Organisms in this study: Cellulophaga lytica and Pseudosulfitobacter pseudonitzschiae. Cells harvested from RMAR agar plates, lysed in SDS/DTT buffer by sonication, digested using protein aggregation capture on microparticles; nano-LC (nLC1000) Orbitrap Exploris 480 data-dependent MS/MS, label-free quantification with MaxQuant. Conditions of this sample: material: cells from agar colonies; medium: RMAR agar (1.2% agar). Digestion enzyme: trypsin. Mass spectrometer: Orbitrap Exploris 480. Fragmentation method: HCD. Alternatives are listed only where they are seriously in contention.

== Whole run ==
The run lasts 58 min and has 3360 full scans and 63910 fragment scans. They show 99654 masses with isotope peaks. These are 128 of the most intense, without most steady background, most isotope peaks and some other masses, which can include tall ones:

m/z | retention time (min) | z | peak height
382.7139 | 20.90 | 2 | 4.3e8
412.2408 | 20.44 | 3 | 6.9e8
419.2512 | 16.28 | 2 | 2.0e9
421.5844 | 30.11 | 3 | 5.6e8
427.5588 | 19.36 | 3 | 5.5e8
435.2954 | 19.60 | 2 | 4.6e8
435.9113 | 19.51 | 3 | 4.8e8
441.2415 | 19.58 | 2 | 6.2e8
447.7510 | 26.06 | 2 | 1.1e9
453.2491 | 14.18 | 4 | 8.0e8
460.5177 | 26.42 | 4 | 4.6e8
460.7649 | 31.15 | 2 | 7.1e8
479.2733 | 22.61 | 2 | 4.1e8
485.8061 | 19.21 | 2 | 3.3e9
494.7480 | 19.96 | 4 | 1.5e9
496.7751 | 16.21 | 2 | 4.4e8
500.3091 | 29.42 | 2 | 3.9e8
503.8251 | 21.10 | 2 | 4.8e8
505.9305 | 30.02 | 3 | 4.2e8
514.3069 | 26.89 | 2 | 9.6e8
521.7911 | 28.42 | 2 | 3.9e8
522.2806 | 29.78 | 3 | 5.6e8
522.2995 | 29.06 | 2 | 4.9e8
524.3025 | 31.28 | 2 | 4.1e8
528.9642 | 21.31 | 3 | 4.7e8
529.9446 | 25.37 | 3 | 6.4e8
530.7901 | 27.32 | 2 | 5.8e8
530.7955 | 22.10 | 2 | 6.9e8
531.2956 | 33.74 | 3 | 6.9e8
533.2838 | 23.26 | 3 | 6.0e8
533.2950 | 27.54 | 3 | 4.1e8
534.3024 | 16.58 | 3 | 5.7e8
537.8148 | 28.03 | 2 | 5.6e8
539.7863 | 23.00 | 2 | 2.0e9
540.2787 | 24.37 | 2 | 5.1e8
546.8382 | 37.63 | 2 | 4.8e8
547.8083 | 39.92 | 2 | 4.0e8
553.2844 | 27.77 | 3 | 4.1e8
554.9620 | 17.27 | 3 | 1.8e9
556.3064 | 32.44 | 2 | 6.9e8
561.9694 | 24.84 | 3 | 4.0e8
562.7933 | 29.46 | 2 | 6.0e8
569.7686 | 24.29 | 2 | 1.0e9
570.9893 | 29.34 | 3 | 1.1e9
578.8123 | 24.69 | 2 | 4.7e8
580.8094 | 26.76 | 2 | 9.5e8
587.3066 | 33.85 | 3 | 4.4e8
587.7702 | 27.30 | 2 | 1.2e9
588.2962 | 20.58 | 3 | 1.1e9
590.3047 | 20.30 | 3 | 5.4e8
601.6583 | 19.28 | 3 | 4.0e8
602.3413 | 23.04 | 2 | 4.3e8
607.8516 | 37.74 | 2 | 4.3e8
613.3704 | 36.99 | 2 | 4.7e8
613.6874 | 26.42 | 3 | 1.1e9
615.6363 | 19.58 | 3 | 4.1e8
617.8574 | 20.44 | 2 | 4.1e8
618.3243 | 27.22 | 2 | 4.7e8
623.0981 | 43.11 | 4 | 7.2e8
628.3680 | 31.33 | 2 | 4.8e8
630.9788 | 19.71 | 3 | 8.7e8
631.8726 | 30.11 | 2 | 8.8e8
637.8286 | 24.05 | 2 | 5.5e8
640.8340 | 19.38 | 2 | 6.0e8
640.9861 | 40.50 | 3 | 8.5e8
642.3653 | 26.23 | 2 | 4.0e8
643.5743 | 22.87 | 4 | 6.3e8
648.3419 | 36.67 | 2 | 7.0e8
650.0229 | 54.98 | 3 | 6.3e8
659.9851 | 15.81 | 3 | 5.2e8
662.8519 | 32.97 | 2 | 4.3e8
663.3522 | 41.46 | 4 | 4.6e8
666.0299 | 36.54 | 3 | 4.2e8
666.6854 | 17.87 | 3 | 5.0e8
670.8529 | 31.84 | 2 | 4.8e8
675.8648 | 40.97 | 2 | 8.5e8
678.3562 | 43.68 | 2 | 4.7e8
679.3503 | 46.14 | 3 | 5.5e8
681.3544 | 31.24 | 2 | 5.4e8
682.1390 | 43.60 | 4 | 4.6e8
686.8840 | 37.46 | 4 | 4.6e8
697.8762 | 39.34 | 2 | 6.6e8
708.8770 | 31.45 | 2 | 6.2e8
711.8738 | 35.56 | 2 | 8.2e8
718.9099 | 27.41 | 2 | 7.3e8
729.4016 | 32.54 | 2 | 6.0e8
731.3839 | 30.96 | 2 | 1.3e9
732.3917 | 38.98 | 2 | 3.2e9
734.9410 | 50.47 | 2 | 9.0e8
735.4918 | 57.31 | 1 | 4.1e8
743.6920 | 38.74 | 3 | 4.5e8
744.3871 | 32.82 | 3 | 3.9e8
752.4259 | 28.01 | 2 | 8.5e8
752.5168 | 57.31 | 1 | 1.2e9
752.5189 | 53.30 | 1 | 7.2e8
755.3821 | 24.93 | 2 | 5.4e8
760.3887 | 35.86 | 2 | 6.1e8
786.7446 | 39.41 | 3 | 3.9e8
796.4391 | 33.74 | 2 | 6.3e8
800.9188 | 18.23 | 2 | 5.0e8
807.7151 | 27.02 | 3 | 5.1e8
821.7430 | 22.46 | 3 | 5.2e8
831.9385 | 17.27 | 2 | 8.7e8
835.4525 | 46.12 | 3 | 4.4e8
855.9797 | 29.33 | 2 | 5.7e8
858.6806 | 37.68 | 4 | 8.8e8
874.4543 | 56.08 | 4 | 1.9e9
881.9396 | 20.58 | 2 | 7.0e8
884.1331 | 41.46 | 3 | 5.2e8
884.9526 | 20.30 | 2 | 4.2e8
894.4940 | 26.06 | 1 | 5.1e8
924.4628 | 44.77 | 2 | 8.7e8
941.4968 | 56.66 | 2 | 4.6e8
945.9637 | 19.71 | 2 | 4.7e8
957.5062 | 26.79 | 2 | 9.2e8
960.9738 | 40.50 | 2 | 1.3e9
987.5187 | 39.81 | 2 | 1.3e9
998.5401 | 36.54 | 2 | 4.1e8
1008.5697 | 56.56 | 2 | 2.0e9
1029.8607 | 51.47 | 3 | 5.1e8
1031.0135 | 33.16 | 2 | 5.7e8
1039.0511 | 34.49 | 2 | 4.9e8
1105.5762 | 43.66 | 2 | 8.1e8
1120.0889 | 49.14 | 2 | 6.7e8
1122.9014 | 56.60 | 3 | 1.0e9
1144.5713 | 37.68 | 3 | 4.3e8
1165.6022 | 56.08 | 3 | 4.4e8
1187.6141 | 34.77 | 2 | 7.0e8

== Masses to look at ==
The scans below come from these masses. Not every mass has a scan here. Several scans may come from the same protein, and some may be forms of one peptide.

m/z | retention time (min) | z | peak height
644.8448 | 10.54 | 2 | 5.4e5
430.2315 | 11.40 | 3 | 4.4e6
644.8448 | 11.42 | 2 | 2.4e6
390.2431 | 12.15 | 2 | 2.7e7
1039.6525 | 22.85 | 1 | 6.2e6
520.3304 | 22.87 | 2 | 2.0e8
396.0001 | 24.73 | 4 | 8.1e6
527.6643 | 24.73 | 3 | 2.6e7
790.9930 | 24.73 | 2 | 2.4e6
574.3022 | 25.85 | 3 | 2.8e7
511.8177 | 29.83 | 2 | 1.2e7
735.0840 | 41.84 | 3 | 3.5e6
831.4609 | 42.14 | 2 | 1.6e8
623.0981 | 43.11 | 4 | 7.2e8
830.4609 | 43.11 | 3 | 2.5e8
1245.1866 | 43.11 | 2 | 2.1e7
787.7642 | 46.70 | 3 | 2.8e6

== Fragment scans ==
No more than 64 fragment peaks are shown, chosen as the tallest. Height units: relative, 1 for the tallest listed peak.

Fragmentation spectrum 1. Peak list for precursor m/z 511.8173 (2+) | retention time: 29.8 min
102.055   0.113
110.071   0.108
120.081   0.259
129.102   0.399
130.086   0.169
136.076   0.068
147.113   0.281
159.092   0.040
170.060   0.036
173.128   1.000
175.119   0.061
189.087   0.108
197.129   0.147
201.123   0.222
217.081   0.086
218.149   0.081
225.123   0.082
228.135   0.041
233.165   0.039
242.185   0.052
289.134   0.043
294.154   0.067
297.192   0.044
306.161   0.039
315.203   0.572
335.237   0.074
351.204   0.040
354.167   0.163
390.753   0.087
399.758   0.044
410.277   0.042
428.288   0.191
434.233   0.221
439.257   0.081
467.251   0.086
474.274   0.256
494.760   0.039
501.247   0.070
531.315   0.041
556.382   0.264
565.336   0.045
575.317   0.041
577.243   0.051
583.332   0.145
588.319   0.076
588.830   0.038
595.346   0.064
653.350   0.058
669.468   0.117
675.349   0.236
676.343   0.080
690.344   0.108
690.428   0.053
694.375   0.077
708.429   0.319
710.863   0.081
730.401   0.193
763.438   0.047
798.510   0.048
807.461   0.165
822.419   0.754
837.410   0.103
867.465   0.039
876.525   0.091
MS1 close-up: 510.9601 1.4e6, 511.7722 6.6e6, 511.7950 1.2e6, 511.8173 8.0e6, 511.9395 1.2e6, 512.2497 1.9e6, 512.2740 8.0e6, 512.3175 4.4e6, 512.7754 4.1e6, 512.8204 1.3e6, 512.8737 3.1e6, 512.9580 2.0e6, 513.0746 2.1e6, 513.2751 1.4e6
Ions assigned: 147.113 y1+ +K, 218.149 y2+ +A, 315.203 y3+ +P, 428.288 y4+ +I, 556.382 y5+ +K, 669.468 y6+ +I, 335.237 y6++, 798.510 y7+ +E, 399.758 y7++, 225.123 b2+ +[Gln->pyro-Glu]-QL, 354.167 b3+ +E, 467.251 b4+ +I, 595.346 b5+ +K, 708.429 b6+ +I, 876.525 b8+ +PA, 129.102 y1-H2O+, 130.086 y1-NH3+, 201.123 y2-NH3+, 297.192 y3-H2O+, 410.277 y4-H2O+, 390.753 y7-H2O++, 197.129 a2+, 439.257 a4+, 102.055 Imm-E
Sequences that fit:
* [Gln->pyro-Glu]-QLEIKIPAK 99%
Probably co-isolated: SELETLGFK, charge 2, m/z 512.27; its peaks: 217.081 b2+, 351.204 y3+, 565.336 y5+, 694.375 y6+, 807.461 y7+

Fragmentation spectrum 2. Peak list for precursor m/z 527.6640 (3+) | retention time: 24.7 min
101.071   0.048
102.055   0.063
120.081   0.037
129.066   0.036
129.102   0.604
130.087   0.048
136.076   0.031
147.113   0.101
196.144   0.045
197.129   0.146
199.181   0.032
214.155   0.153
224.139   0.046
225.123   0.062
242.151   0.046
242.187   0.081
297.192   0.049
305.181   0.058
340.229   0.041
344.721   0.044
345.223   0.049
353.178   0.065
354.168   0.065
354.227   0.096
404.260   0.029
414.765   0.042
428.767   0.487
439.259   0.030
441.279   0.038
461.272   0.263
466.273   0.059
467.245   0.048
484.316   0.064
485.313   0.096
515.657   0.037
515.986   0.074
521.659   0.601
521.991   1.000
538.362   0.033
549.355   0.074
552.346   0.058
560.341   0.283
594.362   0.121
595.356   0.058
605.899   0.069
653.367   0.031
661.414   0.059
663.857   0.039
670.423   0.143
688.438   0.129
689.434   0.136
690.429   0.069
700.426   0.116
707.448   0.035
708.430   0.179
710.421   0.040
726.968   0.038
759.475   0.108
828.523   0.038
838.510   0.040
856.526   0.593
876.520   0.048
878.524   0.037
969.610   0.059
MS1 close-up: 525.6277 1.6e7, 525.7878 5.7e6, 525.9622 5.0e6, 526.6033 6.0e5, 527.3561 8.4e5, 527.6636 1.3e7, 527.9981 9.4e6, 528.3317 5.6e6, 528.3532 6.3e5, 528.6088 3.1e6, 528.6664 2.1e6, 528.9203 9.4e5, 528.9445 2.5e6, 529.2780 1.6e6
Ions assigned: 147.113 y1+ +K, 305.181 y3+ +GT, 461.272 y5+ +GV, 560.341 y6+ +V, 688.438 y7+ +K, 344.721 y7++, 759.475 y8+ +A, 856.526 y9+ +P, 428.767 y9++, 969.610 y10+ +I, 485.313 y10++, 549.355 y11++ +K, 605.899 y12++ +I, 670.423 y13++ +E, 726.968 y14++ +L, 242.151 b2+ +QL, 129.102 y1-H2O+, 130.087 y1-NH3+, 838.510 y9-H2O+, 661.414 y13-H2O++, 224.139 b2-H2O+, 225.123 b2-NH3+, 353.178 b3-H2O+, 354.168 b3-NH3+, 467.245 b4-NH3+, 594.362 b5-H2O+, 707.448 b6-H2O+, 708.430 b6-NH3+, 354.227 b6-H2O++, 876.520 b8-NH3+, 552.346 b10-NH3++, 101.071 a1+, 214.155 a2+, 521.659 prec-H2O+++, 521.991 prec-NH3+++, 242.187 int IK, 297.192 int PAK, 484.316 int LEIK, 102.055 Imm-E
Sequences that fit:
* QLEIKIPAKVGVGTK 99%

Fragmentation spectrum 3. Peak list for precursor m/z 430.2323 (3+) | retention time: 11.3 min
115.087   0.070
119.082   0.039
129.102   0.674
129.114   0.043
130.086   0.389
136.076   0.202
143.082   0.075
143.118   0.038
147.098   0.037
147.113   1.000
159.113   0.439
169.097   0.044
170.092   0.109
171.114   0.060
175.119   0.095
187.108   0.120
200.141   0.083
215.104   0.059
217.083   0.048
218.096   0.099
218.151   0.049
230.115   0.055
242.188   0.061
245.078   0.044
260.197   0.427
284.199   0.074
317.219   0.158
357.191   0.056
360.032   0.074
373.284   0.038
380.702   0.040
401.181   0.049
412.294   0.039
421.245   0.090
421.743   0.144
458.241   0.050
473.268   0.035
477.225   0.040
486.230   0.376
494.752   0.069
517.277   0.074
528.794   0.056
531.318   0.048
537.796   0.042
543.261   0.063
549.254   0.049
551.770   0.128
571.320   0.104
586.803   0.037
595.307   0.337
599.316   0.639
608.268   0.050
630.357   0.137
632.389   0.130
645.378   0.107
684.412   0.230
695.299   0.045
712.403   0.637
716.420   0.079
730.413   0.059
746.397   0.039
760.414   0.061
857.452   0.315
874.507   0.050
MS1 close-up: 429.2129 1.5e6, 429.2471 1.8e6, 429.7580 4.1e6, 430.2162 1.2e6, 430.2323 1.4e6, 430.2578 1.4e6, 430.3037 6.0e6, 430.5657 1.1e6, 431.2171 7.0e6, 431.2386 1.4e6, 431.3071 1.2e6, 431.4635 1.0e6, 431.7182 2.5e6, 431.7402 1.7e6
Ions assigned: 147.113 y1+ +K, 260.197 y2+ +L, 531.318 y5+ +AEA, 874.507 y8+ +NKT, 473.268 y9++ +A, 537.796 y10++ +E, 595.307 y11++ +D, 215.104 b2+ +VD, 129.102 y1-H2O+, 130.086 y1-NH3+, 242.188 y2-H2O+, 528.794 y10-H2O++, 586.803 y11-NH3++, 187.108 a2+
Sequences that fit:
* VDEANKTAEALK 99%

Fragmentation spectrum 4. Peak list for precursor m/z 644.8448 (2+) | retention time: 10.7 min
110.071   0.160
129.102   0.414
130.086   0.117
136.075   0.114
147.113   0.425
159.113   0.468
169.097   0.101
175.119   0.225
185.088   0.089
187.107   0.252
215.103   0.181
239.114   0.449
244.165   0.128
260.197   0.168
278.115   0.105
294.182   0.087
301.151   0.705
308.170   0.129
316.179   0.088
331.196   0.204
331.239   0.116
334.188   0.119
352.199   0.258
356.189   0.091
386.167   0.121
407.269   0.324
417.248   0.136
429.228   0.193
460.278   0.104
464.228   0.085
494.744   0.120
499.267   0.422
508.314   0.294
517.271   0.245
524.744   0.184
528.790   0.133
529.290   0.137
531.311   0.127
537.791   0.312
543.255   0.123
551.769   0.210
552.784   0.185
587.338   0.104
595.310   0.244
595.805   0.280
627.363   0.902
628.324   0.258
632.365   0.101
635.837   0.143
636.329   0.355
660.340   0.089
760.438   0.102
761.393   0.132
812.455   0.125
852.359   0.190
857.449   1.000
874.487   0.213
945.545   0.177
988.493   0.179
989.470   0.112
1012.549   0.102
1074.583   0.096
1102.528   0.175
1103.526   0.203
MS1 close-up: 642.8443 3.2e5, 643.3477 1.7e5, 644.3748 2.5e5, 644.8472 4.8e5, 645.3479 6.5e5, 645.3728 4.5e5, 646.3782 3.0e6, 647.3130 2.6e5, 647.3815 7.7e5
The same neutral mass as scan 3, in a different charge state. Recurring here: scan 3's b2+, y1+, y2+, y5+, y10++ and y11++.
Ions assigned: 147.113 y1+ +K, 260.197 y2+ +L, 331.239 y3+ +A, 460.278 y4+ +E, 531.311 y5+ +A, 632.365 y6+ +T, 874.487 y8+ +NK, 945.545 y9+ +A, 1074.583 y10+ +E, 537.791 y10++, 595.310 y11++ +D, 215.103 b2+ +VD, 129.102 y1-H2O+, 130.086 y1-NH3+, 308.170 y6-NH3++, 528.790 y10-H2O++, 529.290 y10-NH3++, 187.107 a2+, 635.837 prec-H2O++, 636.329 prec-NH3++
Sequences that fit:
* VDEANKTAEALK 99%

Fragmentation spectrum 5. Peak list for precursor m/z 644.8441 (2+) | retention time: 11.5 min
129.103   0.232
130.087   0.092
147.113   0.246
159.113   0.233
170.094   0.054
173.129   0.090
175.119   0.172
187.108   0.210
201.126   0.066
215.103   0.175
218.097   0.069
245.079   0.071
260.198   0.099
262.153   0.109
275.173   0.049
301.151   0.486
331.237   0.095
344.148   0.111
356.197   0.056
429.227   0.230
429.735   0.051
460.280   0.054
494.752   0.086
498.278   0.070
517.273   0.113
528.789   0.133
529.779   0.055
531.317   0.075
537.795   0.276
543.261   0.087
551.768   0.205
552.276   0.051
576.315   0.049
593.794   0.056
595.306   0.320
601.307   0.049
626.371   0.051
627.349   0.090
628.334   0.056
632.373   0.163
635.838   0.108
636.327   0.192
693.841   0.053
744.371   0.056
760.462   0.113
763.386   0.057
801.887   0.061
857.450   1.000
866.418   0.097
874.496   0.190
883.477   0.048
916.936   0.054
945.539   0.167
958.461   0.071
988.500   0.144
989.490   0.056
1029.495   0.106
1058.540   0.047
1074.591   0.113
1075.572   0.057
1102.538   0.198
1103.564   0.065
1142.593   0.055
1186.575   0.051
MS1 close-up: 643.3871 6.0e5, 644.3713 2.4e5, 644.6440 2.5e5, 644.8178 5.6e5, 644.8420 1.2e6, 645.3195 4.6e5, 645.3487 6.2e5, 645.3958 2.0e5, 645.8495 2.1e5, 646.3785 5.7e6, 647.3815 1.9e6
Same precursor as scan 4. The peaks in common include that scan's y4+, y5+, y6+, y8+, y9+, y10+, y10++ and y11++.
Ions assigned: 147.113 y1+ +K, 260.198 y2+ +L, 331.237 y3+ +A, 460.280 y4+ +E, 531.317 y5+ +A, 632.373 y6+ +T, 760.462 y7+ +K, 874.496 y8+ +N, 945.539 y9+ +A, 1074.591 y10+ +E, 537.795 y10++, 595.306 y11++ +D, 215.103 b2+ +VD, 344.148 b3+ +E, 958.461 b9+, 1029.495 b10+ +A, 1142.593 b11+ +L, 129.103 y1-H2O+, 130.087 y1-NH3+, 528.789 y10-H2O++, 187.108 a2+, 635.838 prec-H2O++, 636.327 prec-NH3++
Sequences that fit:
* VDEANKTAEALK 99%

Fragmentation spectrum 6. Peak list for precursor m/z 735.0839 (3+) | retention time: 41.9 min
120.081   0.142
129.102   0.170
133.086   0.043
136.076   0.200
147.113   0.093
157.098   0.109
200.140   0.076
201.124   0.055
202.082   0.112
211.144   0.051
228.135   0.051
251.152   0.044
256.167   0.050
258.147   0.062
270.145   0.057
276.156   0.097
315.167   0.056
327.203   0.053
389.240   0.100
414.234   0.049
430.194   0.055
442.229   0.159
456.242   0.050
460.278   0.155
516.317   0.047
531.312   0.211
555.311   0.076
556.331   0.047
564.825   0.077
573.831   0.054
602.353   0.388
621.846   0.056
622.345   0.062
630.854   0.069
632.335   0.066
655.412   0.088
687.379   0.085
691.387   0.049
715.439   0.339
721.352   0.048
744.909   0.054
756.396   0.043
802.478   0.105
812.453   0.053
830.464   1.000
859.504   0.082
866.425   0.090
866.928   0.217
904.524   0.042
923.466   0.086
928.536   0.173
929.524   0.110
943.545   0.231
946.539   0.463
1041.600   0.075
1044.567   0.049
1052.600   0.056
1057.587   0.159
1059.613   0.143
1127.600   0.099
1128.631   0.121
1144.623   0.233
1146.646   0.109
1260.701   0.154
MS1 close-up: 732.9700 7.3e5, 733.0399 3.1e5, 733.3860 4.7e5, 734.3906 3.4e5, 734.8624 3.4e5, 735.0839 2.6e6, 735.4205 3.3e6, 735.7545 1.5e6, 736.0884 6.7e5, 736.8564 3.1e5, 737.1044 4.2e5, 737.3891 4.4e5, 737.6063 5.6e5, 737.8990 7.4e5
Ions assigned: 147.113 y1+ +K, 276.156 y2+ +E, 389.240 y3+ +I, 460.278 y4+ +A, 531.312 y5+ +A, 602.353 y6+ +A, 715.439 y7+ +L, 830.464 y8+ +D, 943.545 y9+ +I, 1057.587 y10+ +N, 1144.623 y11+ +S, 1052.600 y21++, 157.098 b2+ +VG, 256.167 b3+ +V, 414.234 b5+ +GT, 655.412 b7+ +KL, 802.478 b8+ +F, 859.504 b9+ +G, 946.539 b10+ +S, 1059.613 b11+ +I, 1146.646 b12+ +S, 573.831 b12++, 1260.701 b13+ +N, 630.854 b13++, 744.909 b15++ +ID, 258.147 y2-H2O+, 812.453 y8-H2O+, 1127.600 y11-NH3+, 928.536 b10-H2O+, 929.524 b10-NH3+, 1041.600 b11-H2O+, 1128.631 b12-H2O+, 564.825 b12-H2O++, 621.846 b13-H2O++, 622.345 b13-NH3++, 129.102 a2+, 200.140 int NI-CO, 201.124 int SI, 202.082 int SN, 228.135 int NI, 315.167 int ISN, 327.203 int LAAA, 430.194 int SNID, 120.081 Imm-F
Sequences that fit:
* VGVGTKLFGSISNIDLAAAIEK 99%

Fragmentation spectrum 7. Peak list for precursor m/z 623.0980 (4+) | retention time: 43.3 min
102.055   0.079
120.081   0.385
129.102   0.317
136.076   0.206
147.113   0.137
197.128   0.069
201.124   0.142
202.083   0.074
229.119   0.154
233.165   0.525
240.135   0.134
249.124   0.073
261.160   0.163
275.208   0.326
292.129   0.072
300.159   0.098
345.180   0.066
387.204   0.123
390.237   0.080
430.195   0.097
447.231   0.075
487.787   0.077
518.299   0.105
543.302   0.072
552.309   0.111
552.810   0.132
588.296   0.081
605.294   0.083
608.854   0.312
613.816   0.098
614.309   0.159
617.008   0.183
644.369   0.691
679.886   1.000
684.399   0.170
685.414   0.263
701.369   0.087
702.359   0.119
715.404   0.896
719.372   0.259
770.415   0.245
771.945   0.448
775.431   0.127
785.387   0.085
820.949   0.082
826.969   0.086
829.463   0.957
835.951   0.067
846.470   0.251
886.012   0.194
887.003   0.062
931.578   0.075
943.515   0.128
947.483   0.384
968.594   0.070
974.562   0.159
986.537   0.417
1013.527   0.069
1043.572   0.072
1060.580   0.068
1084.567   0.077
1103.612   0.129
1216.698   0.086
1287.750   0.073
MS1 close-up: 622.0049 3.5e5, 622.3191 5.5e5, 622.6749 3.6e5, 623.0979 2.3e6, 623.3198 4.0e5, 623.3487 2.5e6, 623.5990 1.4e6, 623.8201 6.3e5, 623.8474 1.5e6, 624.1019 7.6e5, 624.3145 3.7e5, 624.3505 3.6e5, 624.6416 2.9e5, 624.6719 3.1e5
Ions assigned: 147.113 y1+ +K, 275.208 y2+ +K, 390.237 y3+ +D, 775.431 y7+, 846.470 y8+ +A, 974.562 y9+ +K, 487.787 y9++, 1103.612 y10+ +E, 552.309 y10++, 1216.698 y11+ +I, 608.854 y11++, 1287.750 y12+ +A, 644.369 y12++, 679.886 y13++ +A, 715.404 y14++ +A, 771.945 y15++ +L, 829.463 y16++ +D, 886.012 y17++ +I, 986.537 y19++ +SN, 261.160 b2+ +LF, 518.299 b5+ +GSI, 719.372 b7+ +SN, 947.483 b9+ +ID, 1060.580 b10+ +L, 129.102 y1-H2O+, 543.302 y10-H2O++, 820.949 y16-NH3++, 387.204 b4-H2O+, 701.369 b7-H2O+, 702.359 b7-NH3+, 233.165 a2+, 201.124 int SI, 202.083 int SN, 229.119 int ID, 292.129 int FGS, 300.159 int DLA, 345.180 int GSIS, 430.195 int SNID, 102.055 Imm-E, 120.081 Imm-F, 552.810 y10++ iso1
Sequences that fit:
* LFGSISNIDLAAAIEKAGQSIDKK 99%

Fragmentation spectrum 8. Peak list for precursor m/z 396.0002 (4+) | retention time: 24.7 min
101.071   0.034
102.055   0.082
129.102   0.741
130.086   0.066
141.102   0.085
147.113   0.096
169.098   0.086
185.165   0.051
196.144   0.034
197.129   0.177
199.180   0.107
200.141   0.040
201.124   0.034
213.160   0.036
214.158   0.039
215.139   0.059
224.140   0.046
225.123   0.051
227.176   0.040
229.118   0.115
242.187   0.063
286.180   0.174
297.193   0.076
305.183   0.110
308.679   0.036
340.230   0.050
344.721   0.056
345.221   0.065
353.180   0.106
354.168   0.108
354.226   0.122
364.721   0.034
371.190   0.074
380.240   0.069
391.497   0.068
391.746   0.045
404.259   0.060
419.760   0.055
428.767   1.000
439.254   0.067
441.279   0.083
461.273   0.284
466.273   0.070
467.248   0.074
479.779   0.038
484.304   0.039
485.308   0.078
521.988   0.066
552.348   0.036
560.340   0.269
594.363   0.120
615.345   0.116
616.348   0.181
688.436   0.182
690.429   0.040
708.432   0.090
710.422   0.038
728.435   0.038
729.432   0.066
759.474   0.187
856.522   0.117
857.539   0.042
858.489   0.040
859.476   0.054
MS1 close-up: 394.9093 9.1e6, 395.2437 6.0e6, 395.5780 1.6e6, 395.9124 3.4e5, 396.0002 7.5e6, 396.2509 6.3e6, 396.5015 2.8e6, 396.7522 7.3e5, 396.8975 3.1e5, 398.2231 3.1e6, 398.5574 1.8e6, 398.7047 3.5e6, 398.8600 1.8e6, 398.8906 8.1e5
The same neutral mass as scan 2, at another charge and at about the same time. Recurring here: scan 2's y5+, y6+, y7+, y7++, y8+, y9+, y9++ and y10++.
Ions assigned: 147.113 y1+ +K, 305.183 y3+ +GT, 461.273 y5+ +GV, 560.340 y6+ +V, 688.436 y7+ +K, 344.721 y7++, 759.474 y8+ +A, 380.240 y8++, 856.522 y9+ +P, 428.767 y9++, 286.180 y9+++, 485.308 y10++ +I, 371.190 b3+ +QLE, 129.102 y1-H2O+, 130.086 y1-NH3+, 419.760 y9-H2O++, 224.140 b2-H2O+, 225.123 b2-NH3+, 353.180 b3-H2O+, 354.168 b3-NH3+, 467.248 b4-NH3+, 594.363 b5-H2O+, 708.432 b6-NH3+, 354.226 b6-H2O++, 552.348 b10-NH3++, 101.071 a1+, 214.158 a2+, 391.497 prec-H2O++++, 391.746 prec-NH3++++, 141.102 int PA-CO, 169.098 int PA, 200.141 int AK, 242.187 int IK, 297.193 int PAK, 102.055 Imm-E
Sequences that fit:
* QLEIKIPAKVGVGTK 99%

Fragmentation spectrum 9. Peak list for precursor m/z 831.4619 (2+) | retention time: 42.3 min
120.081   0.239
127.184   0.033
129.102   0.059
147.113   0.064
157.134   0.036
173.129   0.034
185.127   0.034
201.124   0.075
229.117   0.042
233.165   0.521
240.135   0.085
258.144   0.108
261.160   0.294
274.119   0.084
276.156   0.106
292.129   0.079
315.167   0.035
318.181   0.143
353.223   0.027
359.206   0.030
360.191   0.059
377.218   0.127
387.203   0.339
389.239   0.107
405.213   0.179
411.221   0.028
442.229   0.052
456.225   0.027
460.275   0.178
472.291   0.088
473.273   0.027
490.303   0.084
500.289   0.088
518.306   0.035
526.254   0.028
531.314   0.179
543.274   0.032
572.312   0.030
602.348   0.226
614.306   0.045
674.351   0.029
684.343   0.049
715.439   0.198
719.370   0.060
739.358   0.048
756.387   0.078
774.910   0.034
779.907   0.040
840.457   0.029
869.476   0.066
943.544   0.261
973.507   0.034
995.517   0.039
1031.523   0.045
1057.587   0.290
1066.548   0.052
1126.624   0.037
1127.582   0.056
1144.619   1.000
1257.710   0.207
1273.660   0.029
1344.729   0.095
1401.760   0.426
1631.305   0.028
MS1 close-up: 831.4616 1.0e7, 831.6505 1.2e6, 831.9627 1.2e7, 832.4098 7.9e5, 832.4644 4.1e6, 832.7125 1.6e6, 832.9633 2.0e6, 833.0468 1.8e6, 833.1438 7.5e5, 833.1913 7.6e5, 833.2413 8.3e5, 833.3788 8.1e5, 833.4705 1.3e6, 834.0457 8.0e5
Against scan 6, the neutral mass is about 541.32 Da lighter. Recurring here: scan 6's y3+, y4+, y5+, y6+, y7+, y9+, y10+ and y11+. Shifted by that mass: scan 6's b8+ to 261.160 (b2+ here), b9+ to 318.181 (b3+ here), b10+ to 405.213 (b4+ here), b13+ to 719.370 (b7+ here).
Ions assigned: 147.113 y1+ +K, 276.156 y2+ +E, 389.239 y3+ +I, 460.275 y4+ +A, 531.314 y5+ +A, 602.348 y6+ +A, 715.439 y7+ +L, 943.544 y9+ +ID, 1057.587 y10+ +N, 1144.619 y11+ +S, 1257.710 y12+ +I, 1344.729 y13+ +S, 1401.760 y14+ +G, 774.910 y15++ +F, 261.160 b2+ +LF, 318.181 b3+ +G, 405.213 b4+ +S, 719.370 b7+ +ISN, 1273.660 b13+, 129.102 y1-H2O+, 258.144 y2-H2O+, 1126.624 y11-H2O+, 1127.582 y11-NH3+, 387.203 b4-H2O+, 500.289 b5-H2O+, 233.165 a2+, 377.218 a4+, 157.134 int LA-CO, 173.129 int SI-CO, 185.127 int LA, 201.124 int SI, 229.117 int ID, 274.119 int FGS-H2O, 292.129 int FGS, 315.167 int ISN, 120.081 Imm-F
Sequences that fit:
* LFGSISNIDLAAAIEK 99%

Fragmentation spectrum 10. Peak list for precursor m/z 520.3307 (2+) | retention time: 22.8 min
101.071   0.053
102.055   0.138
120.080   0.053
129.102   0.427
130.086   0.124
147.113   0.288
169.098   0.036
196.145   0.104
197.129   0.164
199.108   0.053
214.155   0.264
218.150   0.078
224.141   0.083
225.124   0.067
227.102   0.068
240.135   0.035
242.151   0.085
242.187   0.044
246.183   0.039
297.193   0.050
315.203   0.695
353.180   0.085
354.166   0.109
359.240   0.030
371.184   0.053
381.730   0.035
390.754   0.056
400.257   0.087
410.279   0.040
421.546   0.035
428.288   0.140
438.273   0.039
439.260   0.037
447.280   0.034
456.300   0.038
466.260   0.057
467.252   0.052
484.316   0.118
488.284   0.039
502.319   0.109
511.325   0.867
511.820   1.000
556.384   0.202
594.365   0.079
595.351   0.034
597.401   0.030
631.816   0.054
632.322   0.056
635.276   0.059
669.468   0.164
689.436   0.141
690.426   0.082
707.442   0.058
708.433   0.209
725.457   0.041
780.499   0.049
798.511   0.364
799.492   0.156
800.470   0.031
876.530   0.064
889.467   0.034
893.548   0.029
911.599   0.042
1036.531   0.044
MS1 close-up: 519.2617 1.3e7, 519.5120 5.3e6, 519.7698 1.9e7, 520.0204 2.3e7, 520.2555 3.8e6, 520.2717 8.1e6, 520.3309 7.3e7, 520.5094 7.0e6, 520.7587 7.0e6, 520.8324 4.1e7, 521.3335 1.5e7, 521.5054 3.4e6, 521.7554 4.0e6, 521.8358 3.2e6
Compared with scan 1, this peptide measures about 17.03 Da heavier. Recurring here: that scan's y1+, y2+, y3+, y4+, y5+, y6+ and y7+. Shifted by that mass: that scan's b2+ to 242.151, b6+ to 725.457, b8+ to 893.548.
Ions assigned: 147.113 y1+ +K, 218.150 y2+ +A, 315.203 y3+ +P, 428.288 y4+ +I, 556.384 y5+ +K, 669.468 y6+ +I, 798.511 y7+ +E, 911.599 y8+ +L, 456.300 y8++, 242.151 b2+ +QL, 725.457 b6+, 893.548 b8+ +PA, 447.280 b8++, 129.102 y1-H2O+, 130.086 y1-NH3+, 297.193 y3-H2O+, 410.279 y4-H2O+, 780.499 y7-H2O+, 390.754 y7-H2O++, 224.141 b2-H2O+, 225.124 b2-NH3+, 353.180 b3-H2O+, 354.166 b3-NH3+, 467.252 b4-NH3+, 594.365 b5-H2O+, 595.351 b5-NH3+, 707.442 b6-H2O+, 708.433 b6-NH3+, 876.530 b8-NH3+, 438.273 b8-H2O++, 101.071 a1+, 214.155 a2+, 511.325 prec-H2O++, 511.820 prec-NH3++, 169.098 int PA, 242.187 int IK, 484.316 int LEIK, 102.055 Imm-E
Sequences that fit:
* QLEIKIPAK 99%

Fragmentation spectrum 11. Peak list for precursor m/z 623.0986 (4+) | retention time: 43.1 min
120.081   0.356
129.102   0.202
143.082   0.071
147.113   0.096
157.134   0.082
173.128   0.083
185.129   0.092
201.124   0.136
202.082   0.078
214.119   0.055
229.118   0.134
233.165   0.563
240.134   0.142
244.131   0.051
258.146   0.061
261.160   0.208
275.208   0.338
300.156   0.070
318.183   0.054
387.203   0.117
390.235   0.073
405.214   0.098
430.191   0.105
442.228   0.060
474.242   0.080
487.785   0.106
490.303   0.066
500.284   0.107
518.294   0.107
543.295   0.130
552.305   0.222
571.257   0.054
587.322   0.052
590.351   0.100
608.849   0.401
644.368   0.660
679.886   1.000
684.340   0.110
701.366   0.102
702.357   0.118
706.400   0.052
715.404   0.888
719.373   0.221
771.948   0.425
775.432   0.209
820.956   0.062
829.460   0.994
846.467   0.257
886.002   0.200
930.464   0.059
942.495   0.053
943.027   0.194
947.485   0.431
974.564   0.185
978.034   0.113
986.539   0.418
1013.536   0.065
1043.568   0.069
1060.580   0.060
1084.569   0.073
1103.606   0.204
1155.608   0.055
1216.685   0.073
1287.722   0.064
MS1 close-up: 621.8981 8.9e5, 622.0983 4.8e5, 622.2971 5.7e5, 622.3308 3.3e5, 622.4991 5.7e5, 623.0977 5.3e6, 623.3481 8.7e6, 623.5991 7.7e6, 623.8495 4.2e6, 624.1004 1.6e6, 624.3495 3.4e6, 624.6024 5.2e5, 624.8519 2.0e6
Same precursor as scan 7 and at about the same time. The peaks in common include scan 7's y12+, y12++, y13++, y14++, y15++, y16++, y17++ and y19++.
Ions assigned: 147.113 y1+ +K, 275.208 y2+ +K, 390.235 y3+ +D, 590.351 y5+ +SI, 775.432 y7+ +GQ, 846.467 y8+ +A, 974.564 y9+ +K, 487.785 y9++, 1103.606 y10+ +E, 552.305 y10++, 1216.685 y11+ +I, 608.849 y11++, 1287.722 y12+ +A, 644.368 y12++, 679.886 y13++ +A, 715.404 y14++ +A, 771.948 y15++ +L, 829.460 y16++ +D, 886.002 y17++ +I, 943.027 y18++ +N, 986.539 y19++ +S, 261.160 b2+ +LF, 318.183 b3+ +G, 405.214 b4+ +S, 518.294 b5+ +I, 719.373 b7+ +SN, 947.485 b9+ +ID, 129.102 y1-H2O+, 706.400 y14-H2O++, 978.034 y19-NH3++, 387.203 b4-H2O+, 500.284 b5-H2O+, 587.322 b6-H2O+, 701.366 b7-H2O+, 930.464 b9-NH3+, 233.165 a2+, 490.303 a5+, 143.082 int AA, 157.134 int LA-CO, 173.128 int SI-CO, 185.129 int LA, 201.124 int SI, 202.082 int SN, 214.119 int AAA, 229.118 int ID, 240.134 int EK-H2O, 244.131 int DK, 258.146 int EK, 300.156 int DLA, 430.191 int SNID, 120.081 Imm-F
Sequences that fit:
* LFGSISNIDLAAAIEKAGQSIDKK 99%

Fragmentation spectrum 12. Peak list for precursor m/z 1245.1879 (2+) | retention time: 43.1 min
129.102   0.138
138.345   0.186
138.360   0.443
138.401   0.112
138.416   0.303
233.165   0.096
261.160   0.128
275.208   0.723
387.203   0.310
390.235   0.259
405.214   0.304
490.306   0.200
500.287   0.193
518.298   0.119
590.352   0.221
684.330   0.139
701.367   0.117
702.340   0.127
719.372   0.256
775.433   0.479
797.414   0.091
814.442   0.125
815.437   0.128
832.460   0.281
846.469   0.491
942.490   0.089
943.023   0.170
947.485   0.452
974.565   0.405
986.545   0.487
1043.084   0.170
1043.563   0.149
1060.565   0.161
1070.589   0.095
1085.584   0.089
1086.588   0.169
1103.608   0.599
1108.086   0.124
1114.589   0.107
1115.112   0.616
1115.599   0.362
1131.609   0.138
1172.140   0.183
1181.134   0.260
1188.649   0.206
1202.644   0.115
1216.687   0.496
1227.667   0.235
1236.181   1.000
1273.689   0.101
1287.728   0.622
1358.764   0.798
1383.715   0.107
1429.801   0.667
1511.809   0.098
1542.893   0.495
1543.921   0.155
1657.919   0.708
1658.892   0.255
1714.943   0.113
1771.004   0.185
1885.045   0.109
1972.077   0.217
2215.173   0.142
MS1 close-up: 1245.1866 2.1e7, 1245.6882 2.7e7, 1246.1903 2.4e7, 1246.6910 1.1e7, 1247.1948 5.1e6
The same neutral mass as scan 7, at another charge and at about the same time. Shared peaks include scan 7's y3+, y7+, y8+, y9+, y10+, y11+, y12+ and y19++.
Ions assigned: 275.208 y2+ +KK, 390.235 y3+ +D, 590.352 y5+ +SI, 775.433 y7+ +GQ, 846.469 y8+ +A, 974.565 y9+ +K, 1103.608 y10+ +E, 1216.687 y11+ +I, 1287.728 y12+ +A, 1358.764 y13+ +A, 1429.801 y14+ +A, 1542.893 y15+ +L, 1657.919 y16+ +D, 1771.004 y17+ +I, 1885.045 y18+ +N, 943.023 y18++, 1972.077 y19+ +S, 986.545 y19++, 1043.084 y20++ +I, 1086.588 y21++ +S, 1115.112 y22++ +G, 1188.649 y23++ +F, 261.160 b2+ +LF, 405.214 b4+ +GS, 518.298 b5+ +I, 719.372 b7+ +SN, 832.460 b8+ +I, 947.485 b9+ +D, 1060.565 b10+ +L, 1131.609 b11+ +A, 1202.644 b12+ +A, 1273.689 b13+ +A, 1714.943 b17+, 2215.173 b22+, 1108.086 b22++, 1172.140 b23++ +K, 129.102 y1-H2O+, 387.203 b4-H2O+, 500.287 b5-H2O+, 701.367 b7-H2O+, 702.340 b7-NH3+, 814.442 b8-H2O+, 815.437 b8-NH3+, 1114.589 b11-NH3+, 233.165 a2+, 490.306 a5+, 1236.181 prec-H2O++
Sequences that fit:
* LFGSISNIDLAAAIEKAGQSIDKK 99%

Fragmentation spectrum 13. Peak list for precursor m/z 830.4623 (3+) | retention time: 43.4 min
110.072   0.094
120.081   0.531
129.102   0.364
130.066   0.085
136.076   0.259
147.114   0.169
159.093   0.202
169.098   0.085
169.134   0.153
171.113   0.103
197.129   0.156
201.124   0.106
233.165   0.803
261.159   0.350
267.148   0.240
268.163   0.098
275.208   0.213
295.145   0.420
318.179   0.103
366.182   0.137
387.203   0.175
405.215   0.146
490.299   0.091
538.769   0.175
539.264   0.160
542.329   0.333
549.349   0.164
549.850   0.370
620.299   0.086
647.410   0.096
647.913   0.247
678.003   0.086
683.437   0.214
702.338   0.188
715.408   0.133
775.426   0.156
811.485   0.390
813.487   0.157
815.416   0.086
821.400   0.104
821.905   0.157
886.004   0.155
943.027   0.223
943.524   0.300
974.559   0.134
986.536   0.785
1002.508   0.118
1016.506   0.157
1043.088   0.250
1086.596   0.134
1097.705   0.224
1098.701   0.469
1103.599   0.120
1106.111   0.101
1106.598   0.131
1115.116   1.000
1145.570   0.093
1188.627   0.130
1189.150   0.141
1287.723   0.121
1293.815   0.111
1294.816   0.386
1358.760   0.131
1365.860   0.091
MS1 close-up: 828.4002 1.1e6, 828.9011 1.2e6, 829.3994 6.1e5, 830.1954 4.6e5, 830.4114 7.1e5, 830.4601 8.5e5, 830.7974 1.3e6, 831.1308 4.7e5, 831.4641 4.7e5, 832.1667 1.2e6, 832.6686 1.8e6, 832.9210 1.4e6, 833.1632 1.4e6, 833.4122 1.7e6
Same neutral mass as scan 11, at another charge and at about the same time. The peaks in common include scan 11's y7+, y9+, y10+, y12+, y14++, y17++, y18++ and y19++.
Ions assigned: 147.114 y1+ +K, 275.208 y2+ +K, 775.426 y7+, 974.559 y9+ +KA, 1103.599 y10+ +E, 1287.723 y12+ +AI, 1358.760 y13+ +A, 715.408 y14++ +A, 886.004 y17++ +IDL, 943.027 y18++ +N, 986.536 y19++ +S, 1043.088 y20++ +I, 1086.596 y21++ +S, 1115.116 y22++ +G, 1188.627 y23++ +F, 261.159 b2+ +LF, 318.179 b3+ +G, 405.215 b4+ +S, 129.102 y1-H2O+, 1106.111 y22-H2O++, 1106.598 y22-NH3++, 387.203 b4-H2O+, 702.338 b7-NH3+, 815.416 b8-NH3+, 233.165 a2+, 201.124 int SI, 120.081 Imm-F, 943.524 y18++ iso1
Sequences that fit:
* LFGSISNIDLAAAIEKAGQSIDKK 99%

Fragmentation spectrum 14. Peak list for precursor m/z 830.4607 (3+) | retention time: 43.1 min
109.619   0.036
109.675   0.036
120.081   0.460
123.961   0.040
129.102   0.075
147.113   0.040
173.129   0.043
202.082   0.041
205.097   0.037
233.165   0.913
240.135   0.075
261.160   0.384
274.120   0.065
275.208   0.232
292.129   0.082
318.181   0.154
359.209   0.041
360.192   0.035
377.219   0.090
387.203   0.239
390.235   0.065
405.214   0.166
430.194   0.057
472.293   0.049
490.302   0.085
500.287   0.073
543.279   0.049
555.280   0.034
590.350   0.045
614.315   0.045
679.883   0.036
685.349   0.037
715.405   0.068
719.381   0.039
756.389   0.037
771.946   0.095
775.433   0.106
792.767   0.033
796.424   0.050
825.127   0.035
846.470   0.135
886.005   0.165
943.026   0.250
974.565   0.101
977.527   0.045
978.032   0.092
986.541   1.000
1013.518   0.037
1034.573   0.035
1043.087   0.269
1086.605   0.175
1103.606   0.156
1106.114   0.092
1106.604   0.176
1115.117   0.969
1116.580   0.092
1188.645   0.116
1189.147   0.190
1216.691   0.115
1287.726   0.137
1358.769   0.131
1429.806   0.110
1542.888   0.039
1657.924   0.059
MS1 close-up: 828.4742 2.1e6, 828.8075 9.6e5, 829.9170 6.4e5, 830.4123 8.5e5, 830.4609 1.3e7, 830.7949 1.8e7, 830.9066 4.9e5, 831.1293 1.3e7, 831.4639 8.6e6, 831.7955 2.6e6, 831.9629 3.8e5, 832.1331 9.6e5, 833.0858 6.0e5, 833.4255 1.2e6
The same neutral mass as scan 12, in a different charge state and at about the same time. Recurring here: that scan's y15+, y16+, y18++, y19++, y20++, y21++, y22++ and y23++.
Ions assigned: 147.113 y1+ +K, 275.208 y2+ +K, 390.235 y3+ +D, 590.350 y5+ +SI, 775.433 y7+ +GQ, 846.470 y8+ +A, 974.565 y9+ +K, 1103.606 y10+ +E, 1216.691 y11+ +I, 1287.726 y12+ +A, 1358.769 y13+ +A, 679.883 y13++, 1429.806 y14+ +A, 715.405 y14++, 1542.888 y15+ +L, 771.946 y15++, 1657.924 y16+ +D, 886.005 y17++ +I, 943.026 y18++ +N, 986.541 y19++ +S, 1043.087 y20++ +I, 1086.605 y21++ +S, 1115.117 y22++ +G, 1188.645 y23++ +F, 792.767 y23+++, 261.160 b2+ +LF, 318.181 b3+ +G, 405.214 b4+ +S, 129.102 y1-H2O+, 977.527 y19-H2O++, 978.032 y19-NH3++, 1034.573 y20-NH3++, 1106.114 y22-H2O++, 1106.604 y22-NH3++, 387.203 b4-H2O+, 500.287 b5-H2O+, 233.165 a2+, 377.219 a4+, 202.082 int SN, 205.097 int FG, 274.120 int FGS-H2O, 292.129 int FGS, 430.194 int SNID, 120.081 Imm-F, 1189.147 y23++ iso1
Sequences that fit:
* LFGSISNIDLAAAIEKAGQSIDKK 99%

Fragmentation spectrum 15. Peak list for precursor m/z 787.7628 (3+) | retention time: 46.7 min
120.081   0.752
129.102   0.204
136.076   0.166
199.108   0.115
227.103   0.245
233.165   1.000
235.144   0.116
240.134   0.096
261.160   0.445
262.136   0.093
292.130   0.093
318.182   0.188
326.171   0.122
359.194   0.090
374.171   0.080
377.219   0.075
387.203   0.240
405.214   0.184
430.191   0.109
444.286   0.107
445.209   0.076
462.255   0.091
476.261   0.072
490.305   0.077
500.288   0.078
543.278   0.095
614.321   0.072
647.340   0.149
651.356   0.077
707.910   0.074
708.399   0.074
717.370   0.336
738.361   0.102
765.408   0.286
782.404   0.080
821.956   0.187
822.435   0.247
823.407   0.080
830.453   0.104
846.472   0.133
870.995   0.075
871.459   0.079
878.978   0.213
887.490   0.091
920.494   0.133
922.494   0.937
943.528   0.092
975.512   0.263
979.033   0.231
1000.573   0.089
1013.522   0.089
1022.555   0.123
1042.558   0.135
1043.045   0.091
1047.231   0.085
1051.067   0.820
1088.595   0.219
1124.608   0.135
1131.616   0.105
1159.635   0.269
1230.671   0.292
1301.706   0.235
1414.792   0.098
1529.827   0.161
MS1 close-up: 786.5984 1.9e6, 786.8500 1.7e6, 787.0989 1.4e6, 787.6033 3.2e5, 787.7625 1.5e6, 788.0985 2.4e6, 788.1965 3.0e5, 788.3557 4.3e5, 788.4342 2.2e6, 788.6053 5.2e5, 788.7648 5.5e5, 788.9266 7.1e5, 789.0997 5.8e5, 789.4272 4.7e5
Against scan 14, this peptide measures about 128.09 Da lighter. Shared peaks include scan 14's b2+, b3+ and b4+. Shifted by that mass: that scan's y3+ to 262.136 (y2+ here), y5+ to 462.255 (y4+ here), y7+ to 647.340 (y6+ here), y9+ to 846.472 (y8+ here), y10+ to 975.512 (y9+ here).
Ions assigned: 262.136 y2+ +DK, 462.255 y4+ +SI, 647.340 y6+ +GQ, 846.472 y8+ +KA, 975.512 y9+ +E, 1088.595 y10+ +I, 1159.635 y11+ +A, 1230.671 y12+ +A, 1301.706 y13+ +A, 651.356 y13++, 1414.792 y14+ +L, 707.910 y14++, 1529.827 y15+ +D, 765.408 y15++, 821.956 y16++ +I, 878.978 y17++ +N, 922.494 y18++ +S, 979.033 y19++ +I, 1022.555 y20++ +S, 1051.067 y21++ +G, 1124.608 y22++ +F, 261.160 b2+ +LF, 318.182 b3+ +G, 405.214 b4+ +S, 1131.616 b11+, 129.102 y1-H2O+, 387.203 b4-H2O+, 500.288 b5-H2O+, 1042.558 b10-H2O+, 233.165 a2+, 377.219 a4+, 292.130 int FGS, 430.191 int SNID, 120.081 Imm-F
Sequences that fit:
* LFGSISNIDLAAAIEKAGQSIDK 99%

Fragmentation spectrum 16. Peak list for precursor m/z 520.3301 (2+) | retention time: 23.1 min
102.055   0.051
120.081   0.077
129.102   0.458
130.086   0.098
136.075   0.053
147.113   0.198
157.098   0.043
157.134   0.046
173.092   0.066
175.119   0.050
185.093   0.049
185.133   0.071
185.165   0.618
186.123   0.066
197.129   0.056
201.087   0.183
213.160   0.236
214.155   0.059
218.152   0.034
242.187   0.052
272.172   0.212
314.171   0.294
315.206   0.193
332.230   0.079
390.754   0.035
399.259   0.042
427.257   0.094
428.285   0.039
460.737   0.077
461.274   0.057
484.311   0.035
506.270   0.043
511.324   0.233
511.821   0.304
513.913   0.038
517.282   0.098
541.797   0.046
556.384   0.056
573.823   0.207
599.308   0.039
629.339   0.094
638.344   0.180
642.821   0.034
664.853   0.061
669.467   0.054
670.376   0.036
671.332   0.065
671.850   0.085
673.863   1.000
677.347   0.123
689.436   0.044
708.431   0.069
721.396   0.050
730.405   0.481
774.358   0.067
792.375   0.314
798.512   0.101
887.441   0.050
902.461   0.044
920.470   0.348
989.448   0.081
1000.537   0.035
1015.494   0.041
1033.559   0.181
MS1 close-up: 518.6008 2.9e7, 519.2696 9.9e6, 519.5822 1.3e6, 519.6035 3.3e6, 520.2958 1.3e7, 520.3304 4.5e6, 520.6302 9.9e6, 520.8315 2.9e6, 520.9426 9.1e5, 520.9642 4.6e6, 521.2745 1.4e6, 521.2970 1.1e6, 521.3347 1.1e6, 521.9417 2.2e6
Same precursor as scan 10 and at about the same time. The peaks in common include scan 10's y1+, y2+, y3+, y4+, y5+, y6+ and y7+.
Ions assigned: 147.113 y1+ +K, 218.152 y2+ +A, 315.206 y3+ +P, 428.285 y4+ +I, 556.384 y5+ +K, 669.467 y6+ +I, 798.512 y7+ +E, 129.102 y1-H2O+, 130.086 y1-NH3+, 390.754 y7-H2O++, 708.431 b6-NH3+, 214.155 a2+, 511.324 prec-H2O++, 511.821 prec-NH3++, 102.055 Imm-E
Sequences that fit:
* QLEIKIPAK 99%
Probably co-isolated: VLAELLKDSEEGKK, charge 3, m/z 520.29; its peaks: 213.160 b2+, 332.230 y3+, 461.274 y4+, 677.347 y6+, 792.375 y7+, 920.470 y8+, 1033.559 y9+

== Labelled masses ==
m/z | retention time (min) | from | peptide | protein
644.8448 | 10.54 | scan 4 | VDEANKTAEALK | rplI
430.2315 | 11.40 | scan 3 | VDEANKTAEALK | rplI
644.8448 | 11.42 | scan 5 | VDEANKTAEALK | rplI
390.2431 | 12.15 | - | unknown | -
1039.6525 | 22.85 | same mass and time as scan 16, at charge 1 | QLEIKIPAK | rplI
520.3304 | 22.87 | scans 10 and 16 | QLEIKIPAK | rplI
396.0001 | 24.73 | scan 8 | QLEIKIPAKVGVGTK | rplI
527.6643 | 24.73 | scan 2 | QLEIKIPAKVGVGTK | rplI
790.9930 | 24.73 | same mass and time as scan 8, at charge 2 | QLEIKIPAKVGVGTK | rplI
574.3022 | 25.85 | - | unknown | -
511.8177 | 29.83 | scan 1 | [Gln->pyro-Glu]-QLEIKIPAK | rplI
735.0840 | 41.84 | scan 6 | VGVGTKLFGSISNIDLAAAIEK | rplI
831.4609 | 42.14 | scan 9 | LFGSISNIDLAAAIEK | rplI
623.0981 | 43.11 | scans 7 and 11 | LFGSISNIDLAAAIEKAGQSIDKK | rplI
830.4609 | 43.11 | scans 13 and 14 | LFGSISNIDLAAAIEKAGQSIDKK | rplI
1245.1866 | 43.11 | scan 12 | LFGSISNIDLAAAIEKAGQSIDKK | rplI
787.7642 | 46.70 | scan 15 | LFGSISNIDLAAAIEKAGQSIDK | rplI

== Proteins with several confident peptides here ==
- Scans 1, 2, 3, 4, 5, 6, 7, 8, 9, 10, 11, 12, 13, 14, 15 and 16: 7 peptides of Large ribosomal subunit protein bL9 (rplI, F0RHN5). These scans cover residues 62-112 of its 150 residues.